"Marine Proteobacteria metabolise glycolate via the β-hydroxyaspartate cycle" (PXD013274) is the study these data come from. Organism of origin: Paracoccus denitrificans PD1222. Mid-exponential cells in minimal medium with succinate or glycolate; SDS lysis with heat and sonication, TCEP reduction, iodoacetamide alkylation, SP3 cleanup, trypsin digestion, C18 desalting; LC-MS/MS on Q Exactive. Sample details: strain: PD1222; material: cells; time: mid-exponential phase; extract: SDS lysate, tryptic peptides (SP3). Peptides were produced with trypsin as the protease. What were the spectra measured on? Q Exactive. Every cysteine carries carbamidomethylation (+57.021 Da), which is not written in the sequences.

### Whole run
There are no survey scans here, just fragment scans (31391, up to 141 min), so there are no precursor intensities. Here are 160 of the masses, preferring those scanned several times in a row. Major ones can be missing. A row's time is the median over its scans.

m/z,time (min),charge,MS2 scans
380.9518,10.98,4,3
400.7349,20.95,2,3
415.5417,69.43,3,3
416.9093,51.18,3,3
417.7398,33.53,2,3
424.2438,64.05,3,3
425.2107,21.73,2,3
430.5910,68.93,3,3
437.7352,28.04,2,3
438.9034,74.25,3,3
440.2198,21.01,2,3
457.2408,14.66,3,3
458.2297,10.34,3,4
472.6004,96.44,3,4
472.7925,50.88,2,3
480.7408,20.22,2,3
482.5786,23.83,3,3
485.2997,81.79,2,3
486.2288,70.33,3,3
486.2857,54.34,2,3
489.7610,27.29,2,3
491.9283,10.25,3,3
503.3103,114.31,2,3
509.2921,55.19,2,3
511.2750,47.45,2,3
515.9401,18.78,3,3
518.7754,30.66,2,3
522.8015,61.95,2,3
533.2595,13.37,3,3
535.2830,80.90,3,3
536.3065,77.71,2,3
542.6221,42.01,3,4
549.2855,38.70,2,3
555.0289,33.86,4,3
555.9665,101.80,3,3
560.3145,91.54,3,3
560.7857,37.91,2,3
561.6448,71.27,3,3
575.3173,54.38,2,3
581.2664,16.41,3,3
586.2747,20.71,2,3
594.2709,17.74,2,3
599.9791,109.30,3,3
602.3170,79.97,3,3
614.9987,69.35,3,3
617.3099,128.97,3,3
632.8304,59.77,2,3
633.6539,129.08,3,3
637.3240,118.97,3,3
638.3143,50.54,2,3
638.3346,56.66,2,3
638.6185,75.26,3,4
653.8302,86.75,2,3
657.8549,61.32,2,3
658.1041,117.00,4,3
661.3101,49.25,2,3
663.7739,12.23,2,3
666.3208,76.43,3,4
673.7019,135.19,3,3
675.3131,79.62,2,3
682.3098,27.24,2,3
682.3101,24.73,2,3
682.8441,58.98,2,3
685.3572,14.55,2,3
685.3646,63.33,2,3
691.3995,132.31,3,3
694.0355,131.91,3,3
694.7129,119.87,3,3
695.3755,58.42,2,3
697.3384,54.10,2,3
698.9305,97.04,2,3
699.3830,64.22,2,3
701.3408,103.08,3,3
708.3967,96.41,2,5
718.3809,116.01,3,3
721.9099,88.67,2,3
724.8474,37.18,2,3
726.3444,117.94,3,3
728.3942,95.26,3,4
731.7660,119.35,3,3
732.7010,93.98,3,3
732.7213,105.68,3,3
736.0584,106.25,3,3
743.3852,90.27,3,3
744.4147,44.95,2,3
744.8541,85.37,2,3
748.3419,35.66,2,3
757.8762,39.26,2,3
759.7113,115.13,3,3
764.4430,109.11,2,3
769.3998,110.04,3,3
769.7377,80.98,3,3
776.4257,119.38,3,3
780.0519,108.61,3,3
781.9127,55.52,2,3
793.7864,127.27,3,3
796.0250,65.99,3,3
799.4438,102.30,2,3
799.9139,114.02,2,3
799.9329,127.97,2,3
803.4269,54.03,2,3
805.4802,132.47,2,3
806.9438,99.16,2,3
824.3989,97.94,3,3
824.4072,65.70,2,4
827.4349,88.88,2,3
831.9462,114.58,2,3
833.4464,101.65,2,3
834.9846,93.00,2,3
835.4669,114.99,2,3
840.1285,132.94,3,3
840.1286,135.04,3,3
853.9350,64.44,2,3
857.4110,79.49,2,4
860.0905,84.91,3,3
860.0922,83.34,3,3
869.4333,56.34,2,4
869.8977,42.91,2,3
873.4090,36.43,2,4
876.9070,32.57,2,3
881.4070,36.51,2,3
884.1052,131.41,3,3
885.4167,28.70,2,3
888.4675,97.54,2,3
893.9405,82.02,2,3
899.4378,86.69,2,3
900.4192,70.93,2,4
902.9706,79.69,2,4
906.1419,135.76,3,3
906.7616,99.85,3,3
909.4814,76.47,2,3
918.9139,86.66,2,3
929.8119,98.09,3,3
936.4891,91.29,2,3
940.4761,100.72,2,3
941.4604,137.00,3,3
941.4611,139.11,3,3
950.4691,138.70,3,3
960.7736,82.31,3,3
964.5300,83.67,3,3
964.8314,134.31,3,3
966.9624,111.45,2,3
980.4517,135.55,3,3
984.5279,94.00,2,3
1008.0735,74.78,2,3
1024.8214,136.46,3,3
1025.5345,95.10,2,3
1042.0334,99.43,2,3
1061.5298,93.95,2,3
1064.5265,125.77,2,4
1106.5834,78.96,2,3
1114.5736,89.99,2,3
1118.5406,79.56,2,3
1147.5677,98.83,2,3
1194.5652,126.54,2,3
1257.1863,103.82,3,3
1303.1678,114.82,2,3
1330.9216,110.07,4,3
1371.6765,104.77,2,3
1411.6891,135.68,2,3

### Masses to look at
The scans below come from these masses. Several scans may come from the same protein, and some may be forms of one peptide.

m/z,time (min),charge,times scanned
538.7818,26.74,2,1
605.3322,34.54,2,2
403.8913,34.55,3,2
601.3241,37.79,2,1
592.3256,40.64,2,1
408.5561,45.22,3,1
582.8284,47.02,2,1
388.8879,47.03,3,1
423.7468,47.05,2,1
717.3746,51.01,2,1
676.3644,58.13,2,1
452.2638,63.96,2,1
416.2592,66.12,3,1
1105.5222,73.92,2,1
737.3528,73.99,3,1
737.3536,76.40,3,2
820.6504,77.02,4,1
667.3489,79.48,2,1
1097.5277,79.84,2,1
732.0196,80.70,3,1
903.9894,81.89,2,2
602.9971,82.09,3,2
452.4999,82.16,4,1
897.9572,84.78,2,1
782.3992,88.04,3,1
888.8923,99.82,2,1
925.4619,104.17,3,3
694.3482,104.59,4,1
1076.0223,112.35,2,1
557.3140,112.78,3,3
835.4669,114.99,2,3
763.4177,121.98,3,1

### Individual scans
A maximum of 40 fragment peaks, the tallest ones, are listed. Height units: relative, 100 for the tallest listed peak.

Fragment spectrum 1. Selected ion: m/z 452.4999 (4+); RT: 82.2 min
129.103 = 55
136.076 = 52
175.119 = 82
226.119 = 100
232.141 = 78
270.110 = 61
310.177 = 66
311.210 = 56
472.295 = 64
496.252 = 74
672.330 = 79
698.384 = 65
Interpretation: KPFVPEVPAGLPDDLGR 0.90
Interpreted peaks:
- y1, 175.119
- int(PAG), 226.119
- y2, 232.141
- b4, 472.295
- y6, 672.330
- b6, 698.384

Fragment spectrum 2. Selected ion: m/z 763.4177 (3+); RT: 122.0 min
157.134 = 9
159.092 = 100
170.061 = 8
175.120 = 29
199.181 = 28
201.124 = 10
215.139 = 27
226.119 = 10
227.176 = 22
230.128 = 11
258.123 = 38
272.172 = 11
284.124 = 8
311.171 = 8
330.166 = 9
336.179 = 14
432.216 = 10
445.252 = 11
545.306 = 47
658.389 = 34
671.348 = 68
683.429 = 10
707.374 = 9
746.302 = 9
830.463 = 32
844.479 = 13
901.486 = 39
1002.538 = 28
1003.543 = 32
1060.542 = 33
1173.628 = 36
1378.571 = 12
Interpretation: YLADRLAEAGILTGWIIEQR 0.90
Interpreted peaks:
- imm W, 159.092
- y1, 175.120
- int(IL-CO), 199.181
- int(LT), 215.139
- int(IL), 227.176
- y3, 432.216
- y4, 545.306
- y5, 658.389
- y6, 844.479
- y7, 901.486
- y8, 1002.538
- y8 isotope, 1003.543
- b10, 1060.542
- b11, 1173.628

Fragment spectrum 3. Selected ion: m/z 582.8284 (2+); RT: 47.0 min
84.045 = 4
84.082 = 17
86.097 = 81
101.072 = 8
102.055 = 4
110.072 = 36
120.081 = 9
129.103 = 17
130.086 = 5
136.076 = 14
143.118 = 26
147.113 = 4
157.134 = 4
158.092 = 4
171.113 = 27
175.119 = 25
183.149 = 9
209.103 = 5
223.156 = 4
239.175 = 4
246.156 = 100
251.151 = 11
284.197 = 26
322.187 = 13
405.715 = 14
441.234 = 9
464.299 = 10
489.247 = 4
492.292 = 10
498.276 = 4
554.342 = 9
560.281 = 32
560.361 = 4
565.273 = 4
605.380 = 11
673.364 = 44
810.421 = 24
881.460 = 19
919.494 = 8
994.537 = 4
Interpretation: GILAHLAQDAR 0.99
Interpreted peaks:
- imm Q-NH3, 84.045
- imm L/I, 86.097
- imm Q, 101.072
- imm H, 110.072
- a2, 143.118
- y1-NH3, 158.092
- b2, 171.113
- y1, 175.119
- int(AH), 209.103
- int(HL-CO), 223.156
- y2, 246.156
- int(HL), 251.151
- b3, 284.197
- int(LAH), 322.187
- y7++, 405.715
- y8++, 441.234
- a5, 464.299
- b5, 492.292
- y5, 560.281
- b6, 605.380
- y6, 673.364
- y7, 810.421
- y8, 881.460
- b9, 919.494
- y9, 994.537

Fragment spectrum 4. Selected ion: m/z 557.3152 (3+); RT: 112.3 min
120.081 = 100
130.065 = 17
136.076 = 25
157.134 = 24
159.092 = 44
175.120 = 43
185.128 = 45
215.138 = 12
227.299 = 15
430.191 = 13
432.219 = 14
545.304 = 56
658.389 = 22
Relative to scan 2, this peptide measures about 618.31 Da lighter. Recurring here: that scan's y1, y3, y4 and y5.
Interpretation: LAEAGILTGWIIEQR 0.90
Interpreted peaks:
- a2, 157.134
- imm W, 159.092
- y1, 175.120
- b2, 185.128
- int(LT), 215.138
- y3, 432.219
- y4, 545.304
- y5, 658.389

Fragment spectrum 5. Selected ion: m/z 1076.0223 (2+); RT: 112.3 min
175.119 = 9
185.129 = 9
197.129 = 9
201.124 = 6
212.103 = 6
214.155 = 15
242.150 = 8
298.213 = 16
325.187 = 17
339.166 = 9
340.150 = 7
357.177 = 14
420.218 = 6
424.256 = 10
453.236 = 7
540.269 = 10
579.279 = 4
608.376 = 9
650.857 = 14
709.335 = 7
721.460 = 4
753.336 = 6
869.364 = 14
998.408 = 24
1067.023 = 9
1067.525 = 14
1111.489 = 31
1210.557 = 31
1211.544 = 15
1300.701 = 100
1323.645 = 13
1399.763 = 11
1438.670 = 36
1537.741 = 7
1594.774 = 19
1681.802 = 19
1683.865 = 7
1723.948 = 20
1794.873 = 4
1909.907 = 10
Interpretation: QLDLSGVDIVLECTGMTGSR 0.99
Interpreted peaks:
- y1, 175.119
- int(LS), 201.124
- a2, 214.155
- b2, 242.150
- b3-H2O, 339.166
- b3-NH3, 340.150
- b3, 357.177
- y4, 420.218
- b4-NH3, 453.236
- b5-NH3, 540.269
- y7, 709.335
- y8, 869.364
- y9, 998.408
- precursor-H2O++, 1067.023
- precursor-NH3++, 1067.525
- y10, 1111.489
- y11, 1210.557
- y12, 1323.645
- y13, 1438.670
- y14, 1537.741
- y15, 1594.774
- y16, 1681.802
- y17, 1794.873
- y18, 1909.907

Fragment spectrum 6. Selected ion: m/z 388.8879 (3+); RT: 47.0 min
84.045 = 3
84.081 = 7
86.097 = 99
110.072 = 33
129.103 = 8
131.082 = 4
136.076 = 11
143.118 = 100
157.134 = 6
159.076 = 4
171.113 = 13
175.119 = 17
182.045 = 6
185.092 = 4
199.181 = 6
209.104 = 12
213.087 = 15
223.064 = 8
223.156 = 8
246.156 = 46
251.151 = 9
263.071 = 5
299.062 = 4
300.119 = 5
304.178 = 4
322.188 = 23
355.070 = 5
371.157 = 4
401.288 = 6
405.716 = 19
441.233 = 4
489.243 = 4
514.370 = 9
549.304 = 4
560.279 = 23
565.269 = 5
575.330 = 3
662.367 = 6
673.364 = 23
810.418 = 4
The same neutral mass as scan 3, in a different charge state and at about the same time. The peaks in common include scan 3's b2, y1, y2, y5, y6, y7, y7++ and y8++.
Interpretation: GILAHLAQDAR 0.99
Interpreted peaks:
- imm Q-NH3, 84.045
- imm L/I, 86.097
- imm H, 110.072
- a2, 143.118
- b2, 171.113
- y1, 175.119
- int(AH), 209.104
- int(HL-CO), 223.156
- y2, 246.156
- int(HL), 251.151
- int(LAH), 322.188
- y7++, 405.716
- y8++, 441.233
- y4, 489.243
- y5, 560.279
- y6, 673.364
- y7, 810.418

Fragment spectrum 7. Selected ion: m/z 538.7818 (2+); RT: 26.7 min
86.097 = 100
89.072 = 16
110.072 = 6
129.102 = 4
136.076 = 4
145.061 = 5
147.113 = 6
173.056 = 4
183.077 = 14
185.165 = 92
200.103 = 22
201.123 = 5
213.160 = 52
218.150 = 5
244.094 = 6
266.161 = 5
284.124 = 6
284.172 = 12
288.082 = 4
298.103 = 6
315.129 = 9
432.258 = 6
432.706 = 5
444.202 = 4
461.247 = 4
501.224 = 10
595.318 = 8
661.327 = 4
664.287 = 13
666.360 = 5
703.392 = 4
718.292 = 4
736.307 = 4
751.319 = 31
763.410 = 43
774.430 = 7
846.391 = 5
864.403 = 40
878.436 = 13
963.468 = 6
Interpretation: IVLSYGCHK 0.99
Interpreted peaks:
- imm L/I, 86.097
- imm H, 110.072
- y1-H2O, 129.102
- imm Y, 136.076
- y1, 147.113
- a2, 185.165
- int(LS), 201.123
- b2, 213.160
- y2-H2O, 266.161
- y2, 284.172
- y7++, 432.706
- y3, 444.202
- y4, 501.224
- y5, 664.287
- y6, 751.319
- y7-H2O, 846.391
- y7, 864.403
- y8, 963.468
Likely interfering peptide: AQDPAYSIGR, 2+, precursor 539.27. Ions: b2 200.103, b3 315.129, y4 432.258, y5 595.318, y6 666.360, y7 763.410, y8 878.436

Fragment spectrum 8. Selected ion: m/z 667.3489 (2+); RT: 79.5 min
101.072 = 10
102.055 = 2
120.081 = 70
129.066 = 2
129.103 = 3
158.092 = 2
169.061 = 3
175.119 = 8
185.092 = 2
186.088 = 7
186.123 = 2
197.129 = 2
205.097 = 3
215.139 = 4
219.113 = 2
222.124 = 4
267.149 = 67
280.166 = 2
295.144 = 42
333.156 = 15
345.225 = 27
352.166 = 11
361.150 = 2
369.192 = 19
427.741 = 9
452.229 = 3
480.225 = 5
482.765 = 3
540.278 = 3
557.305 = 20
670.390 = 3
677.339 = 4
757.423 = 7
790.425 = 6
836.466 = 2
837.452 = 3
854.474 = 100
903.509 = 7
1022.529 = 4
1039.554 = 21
Interpretation: FFGQPSLPDGLR 0.99
Interpreted peaks:
- imm Q, 101.072
- imm F, 120.081
- y1-NH3, 158.092
- y1, 175.119
- int(PS), 185.092
- int(GQ), 186.088
- int(FG), 205.097
- a2, 267.149
- b2, 295.144
- int(FGQ), 333.156
- y3, 345.225
- b3, 352.166
- y8++, 427.741
- a4, 452.229
- b4, 480.225
- y9-H2O++, 482.765
- y5-NH3, 540.278
- y5, 557.305
- y6, 670.390
- y7, 757.423
- y8-H2O, 836.466
- y8-NH3, 837.452
- y8, 854.474
- y10-NH3, 1022.529
- y10, 1039.554

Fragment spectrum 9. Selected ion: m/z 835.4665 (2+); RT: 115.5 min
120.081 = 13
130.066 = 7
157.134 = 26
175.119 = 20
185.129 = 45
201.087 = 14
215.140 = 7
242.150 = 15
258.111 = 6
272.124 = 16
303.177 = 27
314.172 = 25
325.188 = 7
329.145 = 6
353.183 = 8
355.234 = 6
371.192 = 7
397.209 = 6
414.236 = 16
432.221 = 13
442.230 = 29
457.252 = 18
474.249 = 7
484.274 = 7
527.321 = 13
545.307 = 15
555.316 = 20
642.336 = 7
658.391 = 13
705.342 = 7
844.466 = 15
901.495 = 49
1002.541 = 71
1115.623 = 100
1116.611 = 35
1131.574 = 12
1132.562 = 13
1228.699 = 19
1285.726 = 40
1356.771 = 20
The same neutral mass as scan 4, in a different charge state, but 3 min later. Shared peaks include scan 4's b2, y1, y3, y4 and y5.
Interpretation: LAEAGILTGWIIEQR 0.99
Interpreted peaks:
- a2, 157.134
- y1, 175.119
- b2, 185.129
- int(AE), 201.087
- int(LT), 215.140
- int(AGI), 242.150
- int(EQ), 258.111
- int(AEA), 272.124
- y2, 303.177
- b3, 314.172
- int(AEAG), 329.145
- int(IEQ-H2O), 353.183
- int(AGIL), 355.234
- int(IEQ), 371.192
- a5, 414.236
- y3, 432.221
- b5, 442.230
- int(IIEQ), 484.274
- a6, 527.321
- y4, 545.307
- b6, 555.316
- y5, 658.391
- y6, 844.466
- y7, 901.495
- y8, 1002.541
- y9, 1115.623
- y10, 1228.699
- y11, 1285.726
- y12, 1356.771

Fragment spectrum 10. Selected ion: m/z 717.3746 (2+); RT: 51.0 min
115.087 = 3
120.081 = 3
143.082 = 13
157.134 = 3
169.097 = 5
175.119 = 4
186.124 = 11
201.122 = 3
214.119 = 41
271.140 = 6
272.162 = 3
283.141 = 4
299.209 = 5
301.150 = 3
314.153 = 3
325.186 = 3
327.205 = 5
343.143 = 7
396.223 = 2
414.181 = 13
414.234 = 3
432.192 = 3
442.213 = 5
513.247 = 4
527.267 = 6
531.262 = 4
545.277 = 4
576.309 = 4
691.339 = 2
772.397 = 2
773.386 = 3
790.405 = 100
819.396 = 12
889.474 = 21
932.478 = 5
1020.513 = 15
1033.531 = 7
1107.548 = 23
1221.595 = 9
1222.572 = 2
Interpretation: AAALSMVPTTTSAGR 0.99
Interpreted peaks:
- a2, 115.087
- b2, 143.082
- y1, 175.119
- a3, 186.124
- int(LS), 201.122
- b3, 214.119
- int(ALS), 272.162
- a4, 299.209
- b4, 327.205
- b5-H2O, 396.223
- b5, 414.234
- b6-H2O, 527.267
- b6, 545.277
- y8-H2O, 772.397
- y8-NH3, 773.386
- y8, 790.405
- y9, 889.474
- y10, 1020.513
- y11, 1107.548
Likely interfering peptide: NVGMTIGADGSISGR, 2+, precursor 717.85. Ions: b3 271.140, y6 576.309, y7 691.339, y9 819.396, y10 932.478, y11 1033.531, y13 1221.595

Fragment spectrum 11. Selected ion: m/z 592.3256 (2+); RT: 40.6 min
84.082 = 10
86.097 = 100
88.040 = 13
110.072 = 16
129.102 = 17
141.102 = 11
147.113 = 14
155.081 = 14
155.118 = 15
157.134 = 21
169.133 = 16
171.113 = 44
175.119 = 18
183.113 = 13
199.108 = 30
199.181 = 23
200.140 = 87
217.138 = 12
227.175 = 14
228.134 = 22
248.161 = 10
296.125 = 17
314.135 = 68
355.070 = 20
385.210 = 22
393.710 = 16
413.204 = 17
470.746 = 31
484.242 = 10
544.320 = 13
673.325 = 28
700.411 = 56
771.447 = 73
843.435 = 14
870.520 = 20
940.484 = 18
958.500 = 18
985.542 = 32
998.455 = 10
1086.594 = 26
Interpretation: PTDVAGVNAALR 0.99
Interpreted peaks:
- imm L/I, 86.097
- imm D, 88.040
- a2, 171.113
- y1, 175.119
- b2, 199.108
- int(VAG), 228.134
- b3-H2O, 296.125
- b3, 314.135
- a4, 385.210
- b4, 413.204
- b5, 484.242
- y5, 544.320
- y7, 700.411
- y8, 771.447
- y9, 870.520
- y10, 985.542
- y11, 1086.594

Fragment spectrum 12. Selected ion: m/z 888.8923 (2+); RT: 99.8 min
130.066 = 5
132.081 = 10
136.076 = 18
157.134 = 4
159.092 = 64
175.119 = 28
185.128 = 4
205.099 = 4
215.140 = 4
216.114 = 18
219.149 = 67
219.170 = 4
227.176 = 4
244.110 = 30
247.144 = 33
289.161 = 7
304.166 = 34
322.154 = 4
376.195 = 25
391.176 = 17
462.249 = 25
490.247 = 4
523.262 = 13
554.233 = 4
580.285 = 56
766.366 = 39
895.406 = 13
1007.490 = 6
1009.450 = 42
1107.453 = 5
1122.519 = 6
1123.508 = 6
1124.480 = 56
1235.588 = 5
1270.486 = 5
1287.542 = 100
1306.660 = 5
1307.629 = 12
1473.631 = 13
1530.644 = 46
Interpretation: VFGWYDNEWGFSNR 0.99
Interpreted peaks:
- imm Y, 136.076
- imm W, 159.092
- y1, 175.119
- int(FG), 205.099
- int(GW-CO), 216.114
- a2, 219.149
- int(GW), 244.110
- b2, 247.144
- y2, 289.161
- b3, 304.166
- y3, 376.195
- int(FGW), 391.176
- a4, 462.249
- b4, 490.247
- y4, 523.262
- y9-NH3++, 554.233
- y5, 580.285
- y6, 766.366
- y7, 895.406
- y8, 1009.450
- y9-NH3, 1107.453
- y9, 1124.480
- y10, 1287.542
- y11, 1473.631
- y12, 1530.644

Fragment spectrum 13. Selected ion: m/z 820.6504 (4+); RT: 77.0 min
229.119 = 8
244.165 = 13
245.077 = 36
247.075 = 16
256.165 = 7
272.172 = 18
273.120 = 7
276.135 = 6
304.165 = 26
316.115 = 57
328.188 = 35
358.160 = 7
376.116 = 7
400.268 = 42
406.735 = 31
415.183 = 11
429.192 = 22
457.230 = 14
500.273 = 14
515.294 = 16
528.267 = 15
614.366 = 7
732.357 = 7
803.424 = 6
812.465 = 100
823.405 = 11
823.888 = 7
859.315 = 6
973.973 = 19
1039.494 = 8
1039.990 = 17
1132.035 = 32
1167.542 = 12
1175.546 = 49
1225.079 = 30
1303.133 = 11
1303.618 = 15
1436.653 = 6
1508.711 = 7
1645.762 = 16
Interpretation: VLDEAFGVVSGQMTTVHCYTGSQPTVDKPR 0.99
Interpreted peaks:
- int(LD), 229.119
- int(DE), 245.077
- int(GVV), 256.165
- y2, 272.172
- int(SGQ), 273.120
- int(AFG), 276.135
- int(FGV), 304.165
- int(DEA), 316.115
- b3, 328.188
- int(LDE), 358.160
- y3, 400.268
- y7++, 406.735
- b4, 457.230
- a5, 500.273
- y4, 515.294
- b5, 528.267
- y5, 614.366
- b7, 732.357
- y7, 812.465
- y17++, 973.973
- y18++, 1039.494
- y18++ isotope, 1039.990
- y20++, 1132.035
- y21++, 1175.546
- y22++, 1225.079
- y24++, 1303.133
- y13, 1508.711
- y14, 1645.762

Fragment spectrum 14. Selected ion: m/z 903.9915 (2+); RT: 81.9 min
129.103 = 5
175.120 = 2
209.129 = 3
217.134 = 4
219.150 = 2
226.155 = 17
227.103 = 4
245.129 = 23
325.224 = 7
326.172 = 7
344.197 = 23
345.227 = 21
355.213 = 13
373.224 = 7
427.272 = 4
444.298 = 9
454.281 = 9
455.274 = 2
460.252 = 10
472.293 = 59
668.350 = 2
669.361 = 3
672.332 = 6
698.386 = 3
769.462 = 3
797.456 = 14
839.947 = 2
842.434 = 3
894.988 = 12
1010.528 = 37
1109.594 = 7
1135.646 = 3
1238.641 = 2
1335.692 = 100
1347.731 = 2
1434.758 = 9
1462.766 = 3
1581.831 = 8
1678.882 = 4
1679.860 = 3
The same neutral mass as scan 1, at another charge and at about the same time. The peaks in common include that scan's b4, b6, y1 and y6.
Interpretation: KPFVPEVPAGLPDDLGR 0.99
Interpreted peaks:
- y1, 175.120
- b2-NH3, 209.129
- int(PF-CO), 217.134
- b2, 226.155
- int(PE), 227.103
- int(PF), 245.129
- int(VPE), 326.172
- int(PFV), 344.197
- y3, 345.227
- b3-H2O, 355.213
- b3, 373.224
- a4, 444.298
- b4-H2O, 454.281
- y4, 460.252
- b4, 472.293
- y13++, 668.350
- int(PFVPEV), 669.361
- y6, 672.332
- b6, 698.386
- a7, 769.462
- b7, 797.456
- y16++, 839.947
- y8, 842.434
- precursor-H2O++, 894.988
- y10, 1010.528
- y11, 1109.594
- b11, 1135.646
- y12, 1238.641
- y13, 1335.692
- b13, 1347.731
- y14, 1434.758
- b14, 1462.766
- y15, 1581.831
- y16, 1678.882

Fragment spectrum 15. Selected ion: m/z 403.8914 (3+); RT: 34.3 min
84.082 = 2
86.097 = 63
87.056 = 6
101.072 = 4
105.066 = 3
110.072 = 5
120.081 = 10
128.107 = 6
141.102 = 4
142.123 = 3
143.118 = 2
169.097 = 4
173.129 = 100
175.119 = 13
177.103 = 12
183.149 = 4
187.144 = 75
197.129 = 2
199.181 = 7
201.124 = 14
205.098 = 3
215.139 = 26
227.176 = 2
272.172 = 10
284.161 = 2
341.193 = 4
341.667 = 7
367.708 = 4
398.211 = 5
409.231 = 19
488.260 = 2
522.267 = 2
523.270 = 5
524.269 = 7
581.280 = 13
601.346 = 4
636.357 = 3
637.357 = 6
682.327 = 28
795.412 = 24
Interpretation: SITIITGDHPR 0.99
Interpreted peaks:
- imm L/I, 86.097
- imm H, 110.072
- a2, 173.129
- y1, 175.119
- int(IT-CO), 187.144
- int(IT-H2O), 197.129
- int(II-CO), 199.181
- b2, 201.124
- int(IT), 215.139
- int(II), 227.176
- y2, 272.172
- b3-H2O, 284.161
- y6++, 341.667
- y7++, 398.211
- y3, 409.231
- y5, 581.280
- y6, 682.327
- y7, 795.412

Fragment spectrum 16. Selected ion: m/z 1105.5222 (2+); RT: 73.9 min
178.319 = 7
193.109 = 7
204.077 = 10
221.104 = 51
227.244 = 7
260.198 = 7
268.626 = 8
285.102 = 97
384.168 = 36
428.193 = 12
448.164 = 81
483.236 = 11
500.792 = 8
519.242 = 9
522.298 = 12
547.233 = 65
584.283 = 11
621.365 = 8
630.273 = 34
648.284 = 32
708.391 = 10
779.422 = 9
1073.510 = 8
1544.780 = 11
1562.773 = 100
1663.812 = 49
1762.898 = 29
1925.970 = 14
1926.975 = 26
Interpretation: M[Oxidation]HYVTPDSLNEQASVDFLK 0.99
Interpreted peaks:
- b2-CH4SO, 221.104
- y2, 260.198
- b2, 285.102
- b3-CH4SO, 384.168
- b3, 448.164
- b4-CH4SO, 483.236
- a4, 519.242
- y4, 522.298
- b4, 547.233
- b5-CH4SO, 584.283
- y5, 621.365
- b5-H2O, 630.273
- b5, 648.284
- y6, 708.391
- y7, 779.422
- y14-H2O, 1544.780
- y14, 1562.773
- y15, 1663.812
- y16, 1762.898
- y17, 1925.970
- y17 isotope, 1926.975

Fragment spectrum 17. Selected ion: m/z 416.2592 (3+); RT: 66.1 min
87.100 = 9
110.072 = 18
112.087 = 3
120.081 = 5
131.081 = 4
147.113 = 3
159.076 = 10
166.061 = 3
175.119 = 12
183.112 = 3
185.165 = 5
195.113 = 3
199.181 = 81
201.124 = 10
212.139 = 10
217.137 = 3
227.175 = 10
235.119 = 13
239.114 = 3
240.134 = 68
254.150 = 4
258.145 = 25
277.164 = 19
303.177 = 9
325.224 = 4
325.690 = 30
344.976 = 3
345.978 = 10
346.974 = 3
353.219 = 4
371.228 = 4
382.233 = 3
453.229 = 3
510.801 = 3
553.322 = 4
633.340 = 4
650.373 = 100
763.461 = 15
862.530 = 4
Interpretation: LIGTVLPHLAGR 0.99
Interpreted peaks:
- imm H, 110.072
- imm R-NH3, 112.087
- int(GT-CO), 131.081
- int(GT), 159.076
- y1, 175.119
- int(TV-H2O), 183.112
- a2, 199.181
- int(TV), 201.124
- b2, 227.175
- int(PH), 235.119
- int(GTV-H2O), 240.134
- int(GTV), 258.145
- y5++, 277.164
- y3, 303.177
- y6++, 325.690
- int(IGTV), 371.228
- y7++, 382.233
- y10++, 510.801
- y5, 553.322
- y6-NH3, 633.340
- y6, 650.373
- y7, 763.461
- y8, 862.530

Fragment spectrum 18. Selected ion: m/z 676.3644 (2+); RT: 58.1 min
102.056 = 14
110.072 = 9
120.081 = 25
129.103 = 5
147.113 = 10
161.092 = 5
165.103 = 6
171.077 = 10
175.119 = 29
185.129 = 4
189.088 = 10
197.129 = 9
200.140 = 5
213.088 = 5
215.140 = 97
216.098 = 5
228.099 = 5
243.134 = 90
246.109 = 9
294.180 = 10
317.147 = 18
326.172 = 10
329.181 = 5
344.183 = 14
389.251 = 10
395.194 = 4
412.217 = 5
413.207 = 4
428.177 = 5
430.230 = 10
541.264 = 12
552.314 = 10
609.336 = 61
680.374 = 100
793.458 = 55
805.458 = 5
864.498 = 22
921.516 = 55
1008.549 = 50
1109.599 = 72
Interpretation: LETSGAIAGYTLR 0.99
Interpreted peaks:
- imm E, 102.056
- int(TS-CO), 161.092
- int(TS-H2O), 171.077
- y1, 175.119
- int(AI), 185.129
- int(TS), 189.088
- a2, 215.140
- int(SGA), 216.098
- int(TSG-H2O), 228.099
- b2, 243.134
- int(TSG), 246.109
- int(TSGA), 317.147
- b3-H2O, 326.172
- int(SGAI), 329.181
- b3, 344.183
- y3, 389.251
- b4-H2O, 413.207
- b6-H2O, 541.264
- y4, 552.314
- y5, 609.336
- y6, 680.374
- y7, 793.458
- y8, 864.498
- y9, 921.516
- y10, 1008.549
- y11, 1109.599

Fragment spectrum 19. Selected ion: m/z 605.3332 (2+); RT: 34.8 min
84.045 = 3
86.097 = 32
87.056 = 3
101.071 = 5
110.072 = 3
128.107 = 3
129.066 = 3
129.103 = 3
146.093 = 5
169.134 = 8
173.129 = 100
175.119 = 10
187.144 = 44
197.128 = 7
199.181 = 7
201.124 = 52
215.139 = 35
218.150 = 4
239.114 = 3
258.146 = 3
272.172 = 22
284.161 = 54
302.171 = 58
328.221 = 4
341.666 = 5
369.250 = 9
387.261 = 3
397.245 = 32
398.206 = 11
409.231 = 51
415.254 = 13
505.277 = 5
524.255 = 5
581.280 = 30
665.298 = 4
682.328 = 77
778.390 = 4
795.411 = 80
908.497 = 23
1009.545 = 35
The same neutral mass as scan 15, in a different charge state and at about the same time. The peaks in common include that scan's y1, y2, y3, y5, y6, y6++, y7 and y7++.
Interpretation: SITIITGDHPR 0.99
Interpreted peaks:
- imm L/I, 86.097
- imm H, 110.072
- a2, 173.129
- y1, 175.119
- int(IT-CO), 187.144
- int(IT-H2O), 197.128
- b2, 201.124
- int(IT), 215.139
- y2, 272.172
- b3-H2O, 284.161
- b3, 302.171
- int(ITI), 328.221
- y6++, 341.666
- a4, 387.261
- b4-H2O, 397.245
- y7++, 398.206
- y3, 409.231
- b4, 415.254
- y9++, 505.277
- y4, 524.255
- y5, 581.280
- y6-NH3, 665.298
- y6, 682.328
- y7-NH3, 778.390
- y7, 795.411
- y8, 908.497
- y9, 1009.545

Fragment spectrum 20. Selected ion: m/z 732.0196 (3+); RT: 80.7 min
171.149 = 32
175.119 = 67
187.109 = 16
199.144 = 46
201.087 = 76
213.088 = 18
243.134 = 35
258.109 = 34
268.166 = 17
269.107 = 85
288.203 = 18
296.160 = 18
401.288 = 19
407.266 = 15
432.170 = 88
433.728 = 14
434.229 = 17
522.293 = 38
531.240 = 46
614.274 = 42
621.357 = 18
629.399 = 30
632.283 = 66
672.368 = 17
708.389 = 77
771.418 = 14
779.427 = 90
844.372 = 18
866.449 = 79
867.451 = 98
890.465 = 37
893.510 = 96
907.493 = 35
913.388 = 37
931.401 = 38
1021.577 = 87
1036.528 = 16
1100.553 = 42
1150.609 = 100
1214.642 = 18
Relative to scan 16, the neutral mass is about 15.99 Da lighter. Recurring here: that scan's y4, y5, y6 and y7. Shifted by that mass: scan 16's b2 to 269.107, b3 to 432.170, b4 to 531.240, b5 to 632.283.
Interpretation: MHYVTPDSLNEQASVDFLK 0.99
Interpreted peaks:
- int(SV), 187.109
- int(PD), 213.088
- int(EQ), 258.109
- b2, 269.107
- y3, 407.266
- b3, 432.170
- y4, 522.293
- b4, 531.240
- b5-H2O, 614.274
- y5, 621.357
- b5, 632.283
- y6, 708.389
- y7, 779.427
- b7, 844.372
- y8-NH3, 890.465
- y8, 907.493
- b8-H2O, 913.388
- b8, 931.401
- y9, 1036.528
Likely interfering peptide: EALEQYTEVIIR, 2+, precursor 732.39. Ions: y1 175.119, b2 201.087, y2 288.203, y3 401.288, y5 629.399, y7 893.510, y9 1150.609

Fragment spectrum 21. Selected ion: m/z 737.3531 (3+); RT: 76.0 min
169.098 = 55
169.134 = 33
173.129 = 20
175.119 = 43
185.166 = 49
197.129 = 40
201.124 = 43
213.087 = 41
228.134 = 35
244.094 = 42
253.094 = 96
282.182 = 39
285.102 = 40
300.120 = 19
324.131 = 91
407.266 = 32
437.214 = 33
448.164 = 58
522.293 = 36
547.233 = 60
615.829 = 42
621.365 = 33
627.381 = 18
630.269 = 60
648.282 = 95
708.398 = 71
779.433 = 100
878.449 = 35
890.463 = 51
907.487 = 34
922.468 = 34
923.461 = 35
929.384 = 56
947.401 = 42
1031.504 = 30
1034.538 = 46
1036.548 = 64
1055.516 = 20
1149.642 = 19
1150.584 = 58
Same neutral mass as scan 16, in a different charge state, but 2 min later. The peaks in common include that scan's b2, b3, b4, b5, y4, y5, y6 and y7.
Interpretation: M[Oxidation]HYVTPDSLNEQASVDFLK 0.99
Interpreted peaks:
- int(VT-CO), 173.129
- int(VT), 201.124
- int(PD), 213.087
- int(LN), 228.134
- int(NE), 244.094
- b2, 285.102
- int(PDS), 300.120
- y3, 407.266
- b3, 448.164
- y4, 522.293
- b4, 547.233
- y5, 621.365
- b5-H2O, 630.269
- b5, 648.282
- y6, 708.398
- y7, 779.433
- y8-NH3, 890.463
- y8, 907.487
- b8-H2O, 929.384
- b8, 947.401
- y9, 1036.548
- y10, 1150.584

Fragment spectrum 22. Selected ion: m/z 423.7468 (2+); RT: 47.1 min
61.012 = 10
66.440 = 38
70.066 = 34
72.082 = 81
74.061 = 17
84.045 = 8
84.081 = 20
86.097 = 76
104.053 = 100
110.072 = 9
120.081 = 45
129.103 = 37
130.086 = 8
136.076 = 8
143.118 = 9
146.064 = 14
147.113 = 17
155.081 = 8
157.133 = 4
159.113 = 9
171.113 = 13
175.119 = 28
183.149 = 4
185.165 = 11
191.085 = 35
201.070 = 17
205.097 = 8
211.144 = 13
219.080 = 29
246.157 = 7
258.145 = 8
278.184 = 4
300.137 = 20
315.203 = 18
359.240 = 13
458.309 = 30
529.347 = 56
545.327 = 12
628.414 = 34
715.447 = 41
Interpretation: MSVAVLAR 0.99
Interpreted peaks:
- imm V, 72.082
- imm L/I, 86.097
- imm M, 104.053
- int(VA-CO), 143.118
- int(VA), 171.113
- y1, 175.119
- a2, 191.085
- b2-H2O, 201.070
- b2, 219.080
- y2, 246.157
- int(SVA), 258.145
- b3-H2O, 300.137
- y3, 359.240
- y4, 458.309
- y5, 529.347
- y6, 628.414
- y7, 715.447

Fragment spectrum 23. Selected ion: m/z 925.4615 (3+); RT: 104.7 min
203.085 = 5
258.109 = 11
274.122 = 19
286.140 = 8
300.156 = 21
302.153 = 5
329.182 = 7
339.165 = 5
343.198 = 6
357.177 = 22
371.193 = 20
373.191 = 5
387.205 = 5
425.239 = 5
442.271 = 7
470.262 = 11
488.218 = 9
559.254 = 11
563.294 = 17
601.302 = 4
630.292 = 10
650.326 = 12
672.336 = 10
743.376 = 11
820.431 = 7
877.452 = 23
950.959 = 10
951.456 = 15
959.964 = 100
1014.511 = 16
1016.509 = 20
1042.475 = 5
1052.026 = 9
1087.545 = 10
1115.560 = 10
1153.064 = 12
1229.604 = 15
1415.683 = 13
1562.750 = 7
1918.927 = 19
Interpretation: IADAVMAALPGTTFWNTHGGLSPQYR 0.99
Interpreted peaks:
- int(MA), 203.085
- int(ADA), 258.109
- int(MAA), 274.122
- int(DAV), 286.140
- b3, 300.156
- int(AVM), 302.153
- a4, 343.198
- int(ADAV), 357.177
- b4, 371.193
- int(AVMA), 373.191
- int(MAAL), 387.205
- b5, 470.262
- y4, 563.294
- b6, 601.302
- y5, 650.326
- b7, 672.336
- b8, 743.376
- y7, 820.431
- y8, 877.452
- y17-H2O++, 950.959
- y17-NH3++, 951.456
- y17++, 959.964
- y9, 1014.511
- y18++, 1016.509
- y19++, 1052.026
- y20++, 1087.545
- y10, 1115.560
- y21++, 1153.064
- y11, 1229.604
- y12, 1415.683
- y13, 1562.750
- y17, 1918.927

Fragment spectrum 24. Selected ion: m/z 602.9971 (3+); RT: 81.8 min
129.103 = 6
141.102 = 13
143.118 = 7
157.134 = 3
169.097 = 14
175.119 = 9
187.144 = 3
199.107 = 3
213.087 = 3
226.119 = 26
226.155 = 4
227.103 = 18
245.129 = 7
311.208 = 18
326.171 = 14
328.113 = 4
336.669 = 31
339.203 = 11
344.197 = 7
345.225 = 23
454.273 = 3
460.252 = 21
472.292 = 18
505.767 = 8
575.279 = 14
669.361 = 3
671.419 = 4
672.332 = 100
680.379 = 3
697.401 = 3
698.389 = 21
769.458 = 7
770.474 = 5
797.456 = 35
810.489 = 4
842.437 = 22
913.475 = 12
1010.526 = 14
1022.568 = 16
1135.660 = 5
The same neutral mass as scan 1, at another charge and at about the same time. The peaks in common include that scan's b4, b6, y1 and y6.
Interpretation: KPFVPEVPAGLPDDLGR 0.99
Interpreted peaks:
- int(PA-CO), 141.102
- int(PA), 169.097
- y1, 175.119
- int(PE-CO), 199.107
- int(PD), 213.087
- int(PAG), 226.119
- b2, 226.155
- int(PE), 227.103
- int(PF), 245.129
- int(VPE), 326.171
- int(PDD), 328.113
- y6++, 336.669
- int(PAGL), 339.203
- int(PFV), 344.197
- y3, 345.225
- y4, 460.252
- b4, 472.292
- y10++, 505.767
- y5, 575.279
- int(PFVPEV), 669.361
- y6, 672.332
- b6-H2O, 680.379
- b6, 698.389
- a7, 769.458
- b7, 797.456
- y8, 842.437
- y9, 913.475
- y10, 1010.526
- b10, 1022.568
- b11, 1135.660

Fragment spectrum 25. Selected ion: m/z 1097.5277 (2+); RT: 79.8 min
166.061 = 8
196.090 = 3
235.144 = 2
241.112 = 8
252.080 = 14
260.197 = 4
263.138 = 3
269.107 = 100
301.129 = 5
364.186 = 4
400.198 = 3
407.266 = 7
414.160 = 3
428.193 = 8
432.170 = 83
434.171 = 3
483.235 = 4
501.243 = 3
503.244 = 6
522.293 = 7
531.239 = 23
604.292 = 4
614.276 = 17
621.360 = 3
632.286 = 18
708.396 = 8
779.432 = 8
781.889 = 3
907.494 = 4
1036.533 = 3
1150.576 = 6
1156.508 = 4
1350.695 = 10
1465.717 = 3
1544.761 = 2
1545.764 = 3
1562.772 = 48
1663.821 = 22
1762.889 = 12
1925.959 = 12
Same neutral mass as scan 20, at another charge. Shared peaks include scan 20's b5, y3, y4, y5, y6, y7, y8 and y9.
Interpretation: MHYVTPDSLNEQASVDFLK 0.99
Interpreted peaks:
- int(YV-CO), 235.144
- a2, 241.112
- y2, 260.197
- int(YV), 263.138
- b2, 269.107
- int(HY), 301.129
- int(YVT), 364.186
- int(HYV), 400.198
- y3, 407.266
- b3-H2O, 414.160
- b3, 432.170
- int(HYVT), 501.243
- a4, 503.244
- y4, 522.293
- b4, 531.239
- a5, 604.292
- b5-H2O, 614.276
- y5, 621.360
- b5, 632.286
- y6, 708.396
- y7, 779.432
- y14++, 781.889
- y8, 907.494
- y9, 1036.533
- y10, 1150.576
- y12, 1350.695
- y13, 1465.717
- y14-H2O, 1544.761
- y14-H2O isotope, 1545.764
- y14, 1562.772
- y15, 1663.821
- y16, 1762.889
- y17, 1925.959

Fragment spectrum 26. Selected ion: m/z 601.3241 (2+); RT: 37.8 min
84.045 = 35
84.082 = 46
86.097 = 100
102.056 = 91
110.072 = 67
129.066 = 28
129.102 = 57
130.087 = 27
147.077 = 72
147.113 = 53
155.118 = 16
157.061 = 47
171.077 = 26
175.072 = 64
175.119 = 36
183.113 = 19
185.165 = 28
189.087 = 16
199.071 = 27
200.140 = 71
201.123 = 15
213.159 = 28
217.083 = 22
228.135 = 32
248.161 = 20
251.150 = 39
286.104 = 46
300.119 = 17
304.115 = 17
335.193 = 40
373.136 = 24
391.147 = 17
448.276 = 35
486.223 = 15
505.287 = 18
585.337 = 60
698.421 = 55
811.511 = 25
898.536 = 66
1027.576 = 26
Interpretation: SSESLIHLSTK 0.99
Interpreted peaks:
- imm E-H2O, 84.045
- imm K-NH3, 84.082
- imm L/I, 86.097
- imm E, 102.056
- imm H, 110.072
- y1-H2O, 129.102
- y1-NH3, 130.087
- a2, 147.077
- y1, 147.113
- b2-H2O, 157.061
- int(ST-H2O), 171.077
- b2, 175.072
- int(SL-H2O), 183.113
- int(ST), 189.087
- int(SE-H2O), 199.071
- int(SL), 201.123
- int(SE), 217.083
- y2, 248.161
- int(IH), 251.150
- b3-H2O, 286.104
- b3, 304.115
- y3, 335.193
- b4-H2O, 373.136
- b4, 391.147
- y4, 448.276
- b5-H2O, 486.223
- y9-H2O++, 505.287
- y5, 585.337
- y6, 698.421
- y7, 811.511
- y8, 898.536
- y9, 1027.576

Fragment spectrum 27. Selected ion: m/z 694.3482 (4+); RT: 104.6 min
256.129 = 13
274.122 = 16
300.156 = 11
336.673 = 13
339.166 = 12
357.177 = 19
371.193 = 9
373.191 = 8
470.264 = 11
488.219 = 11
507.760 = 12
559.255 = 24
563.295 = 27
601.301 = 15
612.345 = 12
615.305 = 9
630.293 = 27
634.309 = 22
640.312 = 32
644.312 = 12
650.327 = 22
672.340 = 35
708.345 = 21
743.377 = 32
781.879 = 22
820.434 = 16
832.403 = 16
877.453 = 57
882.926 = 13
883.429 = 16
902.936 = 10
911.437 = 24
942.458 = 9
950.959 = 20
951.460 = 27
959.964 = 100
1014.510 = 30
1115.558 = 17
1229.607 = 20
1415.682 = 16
Same neutral mass as scan 23, in a different charge state and at about the same time. Shared peaks include that scan's y5, y7, y8, y9, y10, y11, y12 and y17++.
Interpretation: IADAVMAALPGTTFWNTHGGLSPQYR 0.99
Interpreted peaks:
- int(PGT), 256.129
- int(MAA), 274.122
- b3, 300.156
- int(ADAV), 357.177
- b4, 371.193
- int(AVMA), 373.191
- b5, 470.264
- y9++, 507.760
- y4, 563.295
- b6, 601.301
- y11++, 615.305
- y17+++, 640.312
- y5, 650.327
- b7, 672.340
- y12++, 708.345
- b8, 743.377
- y13++, 781.879
- y7, 820.434
- y14++, 832.403
- y8, 877.453
- y15++, 882.926
- y15++ isotope, 883.429
- y16++, 911.437
- y17-H2O++, 950.959
- y17-NH3++, 951.460
- y17++, 959.964
- y9, 1014.510
- y10, 1115.558
- y11, 1229.607
- y12, 1415.682

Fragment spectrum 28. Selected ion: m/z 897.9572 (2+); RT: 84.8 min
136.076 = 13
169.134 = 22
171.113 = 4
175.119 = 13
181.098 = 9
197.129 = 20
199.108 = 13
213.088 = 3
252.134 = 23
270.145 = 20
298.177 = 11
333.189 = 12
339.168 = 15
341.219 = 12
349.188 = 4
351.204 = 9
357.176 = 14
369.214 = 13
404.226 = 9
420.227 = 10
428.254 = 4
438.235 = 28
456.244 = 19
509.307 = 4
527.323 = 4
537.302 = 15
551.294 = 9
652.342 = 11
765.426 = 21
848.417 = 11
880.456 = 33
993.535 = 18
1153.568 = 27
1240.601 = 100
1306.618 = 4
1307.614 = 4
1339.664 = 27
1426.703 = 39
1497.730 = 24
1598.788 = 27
Interpretation: VPTASVSCIDLTFASAR 0.99
Interpreted peaks:
- a2, 169.134
- int(PT-CO), 171.113
- y1, 175.119
- int(PT-H2O), 181.098
- b2, 197.129
- int(PT), 199.108
- int(PTA-H2O), 252.134
- int(PTA), 270.145
- b3, 298.177
- y3, 333.189
- a4, 341.219
- b4-H2O, 351.204
- int(PTAS), 357.176
- b4, 369.214
- y4, 404.226
- a5, 428.254
- b5-H2O, 438.235
- b5, 456.244
- b6-H2O, 537.302
- y5, 551.294
- y6, 652.342
- y7, 765.426
- y16++, 848.417
- y8, 880.456
- y9, 993.535
- y10, 1153.568
- y11, 1240.601
- y12, 1339.664
- y13, 1426.703
- y14, 1497.730
- y15, 1598.788

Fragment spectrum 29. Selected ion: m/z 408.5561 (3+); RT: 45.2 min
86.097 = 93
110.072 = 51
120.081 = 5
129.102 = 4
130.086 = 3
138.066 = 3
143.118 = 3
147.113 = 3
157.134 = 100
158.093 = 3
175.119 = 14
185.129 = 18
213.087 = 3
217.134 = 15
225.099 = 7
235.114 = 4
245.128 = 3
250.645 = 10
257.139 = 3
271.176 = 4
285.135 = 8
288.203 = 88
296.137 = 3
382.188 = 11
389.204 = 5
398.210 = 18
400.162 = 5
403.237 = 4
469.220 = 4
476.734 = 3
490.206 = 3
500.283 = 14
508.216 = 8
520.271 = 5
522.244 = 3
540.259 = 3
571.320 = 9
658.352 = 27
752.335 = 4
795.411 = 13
Interpretation: AIPFHSAPDLR 0.99
Interpreted peaks:
- imm L/I, 86.097
- imm H, 110.072
- imm F, 120.081
- a2, 157.134
- y1-NH3, 158.093
- y1, 175.119
- b2, 185.129
- int(PD), 213.087
- int(PF-CO), 217.134
- int(HS), 225.099
- int(PF), 245.128
- y4++, 250.645
- int(FH-CO), 257.139
- y2-NH3, 271.176
- int(FH), 285.135
- y2, 288.203
- int(HSA), 296.137
- int(PFH), 382.188
- y7-H2O++, 389.204
- y7++, 398.210
- int(PFHS), 469.220
- y4, 500.283
- y9++, 520.271
- int(PFHSA), 540.259
- y5, 571.320
- y6, 658.352
- y7, 795.411

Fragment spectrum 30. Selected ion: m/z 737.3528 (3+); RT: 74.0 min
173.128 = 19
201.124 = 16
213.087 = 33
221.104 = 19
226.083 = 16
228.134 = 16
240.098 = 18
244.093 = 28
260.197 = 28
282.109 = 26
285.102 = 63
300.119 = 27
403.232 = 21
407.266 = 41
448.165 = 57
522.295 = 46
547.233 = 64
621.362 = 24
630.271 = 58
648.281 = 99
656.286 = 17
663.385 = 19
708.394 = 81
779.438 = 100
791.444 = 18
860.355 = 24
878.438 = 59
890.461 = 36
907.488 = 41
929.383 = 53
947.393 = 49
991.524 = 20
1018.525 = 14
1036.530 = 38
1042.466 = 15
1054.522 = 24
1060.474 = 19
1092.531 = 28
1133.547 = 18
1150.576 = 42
The same precursor as scan 21, but 2 min earlier. Recurring here: that scan's y3, y4, y5, y6, y7, y8, y9 and y10.
Interpretation: M[Oxidation]HYVTPDSLNEQASVDFLK 0.99
Interpreted peaks:
- int(VT-CO), 173.128
- int(VT), 201.124
- int(PD), 213.087
- b2-CH4SO, 221.104
- int(NE-H2O), 226.083
- int(LN), 228.134
- int(NE), 244.093
- y2, 260.197
- int(PDS-H2O), 282.109
- b2, 285.102
- int(PDS), 300.119
- y3, 407.266
- b3, 448.165
- y4, 522.295
- b4, 547.233
- y5, 621.362
- b5-H2O, 630.271
- b5, 648.281
- int(PDSLNE), 656.286
- y6, 708.394
- y7, 779.438
- b7, 860.355
- y8-NH3, 890.461
- y8, 907.488
- b8-H2O, 929.383
- b8, 947.393
- y9-H2O, 1018.525
- y9, 1036.530
- b9-H2O, 1042.466
- b9, 1060.474
- y10-NH3, 1133.547
- y10, 1150.576

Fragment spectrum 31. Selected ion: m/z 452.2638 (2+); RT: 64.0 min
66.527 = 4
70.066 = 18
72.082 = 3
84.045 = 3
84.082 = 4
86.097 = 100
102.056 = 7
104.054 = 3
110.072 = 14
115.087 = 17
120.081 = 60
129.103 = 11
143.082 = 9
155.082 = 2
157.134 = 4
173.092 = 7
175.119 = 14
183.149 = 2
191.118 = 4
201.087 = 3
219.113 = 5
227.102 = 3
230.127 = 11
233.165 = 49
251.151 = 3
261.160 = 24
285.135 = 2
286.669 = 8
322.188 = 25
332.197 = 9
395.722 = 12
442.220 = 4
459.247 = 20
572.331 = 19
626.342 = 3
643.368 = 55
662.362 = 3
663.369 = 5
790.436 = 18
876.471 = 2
Interpretation: LFALHFR 0.99
Interpreted peaks:
- imm L/I, 86.097
- imm H, 110.072
- imm F, 120.081
- y1, 175.119
- int(FA-CO), 191.118
- int(FA), 219.113
- a2, 233.165
- int(LH), 251.151
- b2, 261.160
- int(HF), 285.135
- y4++, 286.669
- y2, 322.188
- b3, 332.197
- y6++, 395.722
- y3-NH3, 442.220
- y3, 459.247
- y4, 572.331
- y5-NH3, 626.342
- y5, 643.368
- y6, 790.436

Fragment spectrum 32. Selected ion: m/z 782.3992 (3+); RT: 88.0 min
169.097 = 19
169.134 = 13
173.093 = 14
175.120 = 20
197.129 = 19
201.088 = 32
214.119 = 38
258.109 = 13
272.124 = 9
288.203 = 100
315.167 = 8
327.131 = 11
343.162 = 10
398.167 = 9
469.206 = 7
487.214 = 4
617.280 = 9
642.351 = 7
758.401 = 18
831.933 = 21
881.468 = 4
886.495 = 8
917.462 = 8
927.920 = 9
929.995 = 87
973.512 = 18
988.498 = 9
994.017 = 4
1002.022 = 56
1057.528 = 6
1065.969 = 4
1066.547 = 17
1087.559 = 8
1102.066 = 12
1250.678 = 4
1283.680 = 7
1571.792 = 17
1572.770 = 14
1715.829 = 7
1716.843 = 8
Interpretation: AAAEGSPVFGWTERPLVSSDLR 0.99
Interpreted peaks:
- int(PV-CO), 169.134
- int(AE-CO), 173.093
- y1, 175.120
- int(PV), 197.129
- int(AE), 201.088
- b3, 214.119
- int(AEG), 258.109
- int(AAE), 272.124
- y2, 288.203
- a4, 315.167
- b4, 343.162
- b6-H2O, 469.206
- b6, 487.214
- y13++, 758.401
- y14++, 831.933
- y15++, 881.468
- y8, 886.495
- y16++, 929.995
- y17++, 973.512
- y18++, 1002.022
- y19++, 1066.547
- y20++, 1102.066

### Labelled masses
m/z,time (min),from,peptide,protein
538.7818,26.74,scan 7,IVLSYGCHK,Formyl transferase N-terminal domain-containing protein (A1AY63)
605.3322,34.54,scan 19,SITIITGDHPR,Formyl transferase N-terminal domain-containing protein (A1AY63)
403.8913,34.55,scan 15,SITIITGDHPR,Formyl transferase N-terminal domain-containing protein (A1AY63)
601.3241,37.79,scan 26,SSESLIHLSTK,"Transcriptional regulator, AsnC family (A1B4G9)"
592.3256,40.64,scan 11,PTDVAGVNAALR,"Glyceraldehyde-3-phosphate dehydrogenase, type I (A1B0X5)"
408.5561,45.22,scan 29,AIPFHSAPDLR,"Glyceraldehyde-3-phosphate dehydrogenase, type I (A1B0X5)"
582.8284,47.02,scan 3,GILAHLAQDAR,"Transcriptional regulator, AsnC family (A1B4G9)"
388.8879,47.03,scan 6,GILAHLAQDAR,"Transcriptional regulator, AsnC family (A1B4G9)"
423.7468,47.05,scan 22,MSVAVLAR,"Transcriptional regulator, AsnC family (A1B4G9)"
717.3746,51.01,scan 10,AAALSMVPTTTSAGR,"Glyceraldehyde-3-phosphate dehydrogenase, type I (A1B0X5)"
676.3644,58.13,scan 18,LETSGAIAGYTLR,"Transcriptional regulator, AsnC family (A1B4G9)"
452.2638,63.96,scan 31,LFALHFR,Formyl transferase N-terminal domain-containing protein (A1AY63)
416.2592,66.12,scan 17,LIGTVLPHLAGR,"Glyceraldehyde-3-phosphate dehydrogenase, type I (A1B0X5)"
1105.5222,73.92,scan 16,M[Oxidation]HYVTPDSLNEQASVDFLK,Formyl transferase N-terminal domain-containing protein (A1AY63)
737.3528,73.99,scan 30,M[Oxidation]HYVTPDSLNEQASVDFLK,Formyl transferase N-terminal domain-containing protein (A1AY63)
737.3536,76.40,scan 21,M[Oxidation]HYVTPDSLNEQASVDFLK,Formyl transferase N-terminal domain-containing protein (A1AY63)
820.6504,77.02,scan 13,VLDEAFGVVSGQMTTVHCYTGSQPTVDKPR,"Glyceraldehyde-3-phosphate dehydrogenase, type I (A1B0X5)"
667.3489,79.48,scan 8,FFGQPSLPDGLR,Formyl transferase N-terminal domain-containing protein (A1AY63)
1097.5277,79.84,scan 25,MHYVTPDSLNEQASVDFLK,Formyl transferase N-terminal domain-containing protein (A1AY63)
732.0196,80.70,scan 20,MHYVTPDSLNEQASVDFLK,Formyl transferase N-terminal domain-containing protein (A1AY63)
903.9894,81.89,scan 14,KPFVPEVPAGLPDDLGR,Formyl transferase N-terminal domain-containing protein (A1AY63)
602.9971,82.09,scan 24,KPFVPEVPAGLPDDLGR,Formyl transferase N-terminal domain-containing protein (A1AY63)
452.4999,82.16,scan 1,KPFVPEVPAGLPDDLGR,Formyl transferase N-terminal domain-containing protein (A1AY63)
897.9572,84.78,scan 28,VPTASVSCIDLTFASAR,"Glyceraldehyde-3-phosphate dehydrogenase, type I (A1B0X5)"
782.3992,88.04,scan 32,AAAEGSPVFGWTERPLVSSDLR,"Glyceraldehyde-3-phosphate dehydrogenase, type I (A1B0X5)"
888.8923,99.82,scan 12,VFGWYDNEWGFSNR,"Glyceraldehyde-3-phosphate dehydrogenase, type I (A1B0X5)"
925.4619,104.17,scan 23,IADAVMAALPGTTFWNTHGGLSPQYR,Formyl transferase N-terminal domain-containing protein (A1AY63)
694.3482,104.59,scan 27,IADAVMAALPGTTFWNTHGGLSPQYR,Formyl transferase N-terminal domain-containing protein (A1AY63)
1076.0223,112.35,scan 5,QLDLSGVDIVLECTGMTGSR,"Glyceraldehyde-3-phosphate dehydrogenase, type I (A1B0X5)"
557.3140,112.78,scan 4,LAEAGILTGWIIEQR,Formyl transferase N-terminal domain-containing protein (A1AY63)
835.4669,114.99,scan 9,LAEAGILTGWIIEQR,Formyl transferase N-terminal domain-containing protein (A1AY63)
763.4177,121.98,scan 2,YLADRLAEAGILTGWIIEQR,Formyl transferase N-terminal domain-containing protein (A1AY63)

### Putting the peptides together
- Scans 1, 2, 4, 7, 8, 9, 14, 15, 16, 19, 20, 21, 23, 24, 25, 27, 30 and 31: 9 peptides of Formyl transferase N-terminal domain-containing protein (Pden_0090, A1AY63). These scans cover residues 2-12, 15-58, 67-97 and 103-137 of its 266 residues.
- Scans 3, 6, 18, 22 and 26: 4 peptides of Transcriptional regulator, AsnC family (Pden_2322, A1B4G9). These scans cover residues 7-25, 41-53 and 128-138 of its 143 residues.
- Scans 5, 10, 11, 12, 13, 17, 28, 29 and 32: 9 peptides of Glyceraldehyde-3-phosphate dehydrogenase, type I (Pden_1060, A1B0X5). These scans cover residues 76-106, 164-193, 201-227, 235-285 and 307-320 of its 331 residues.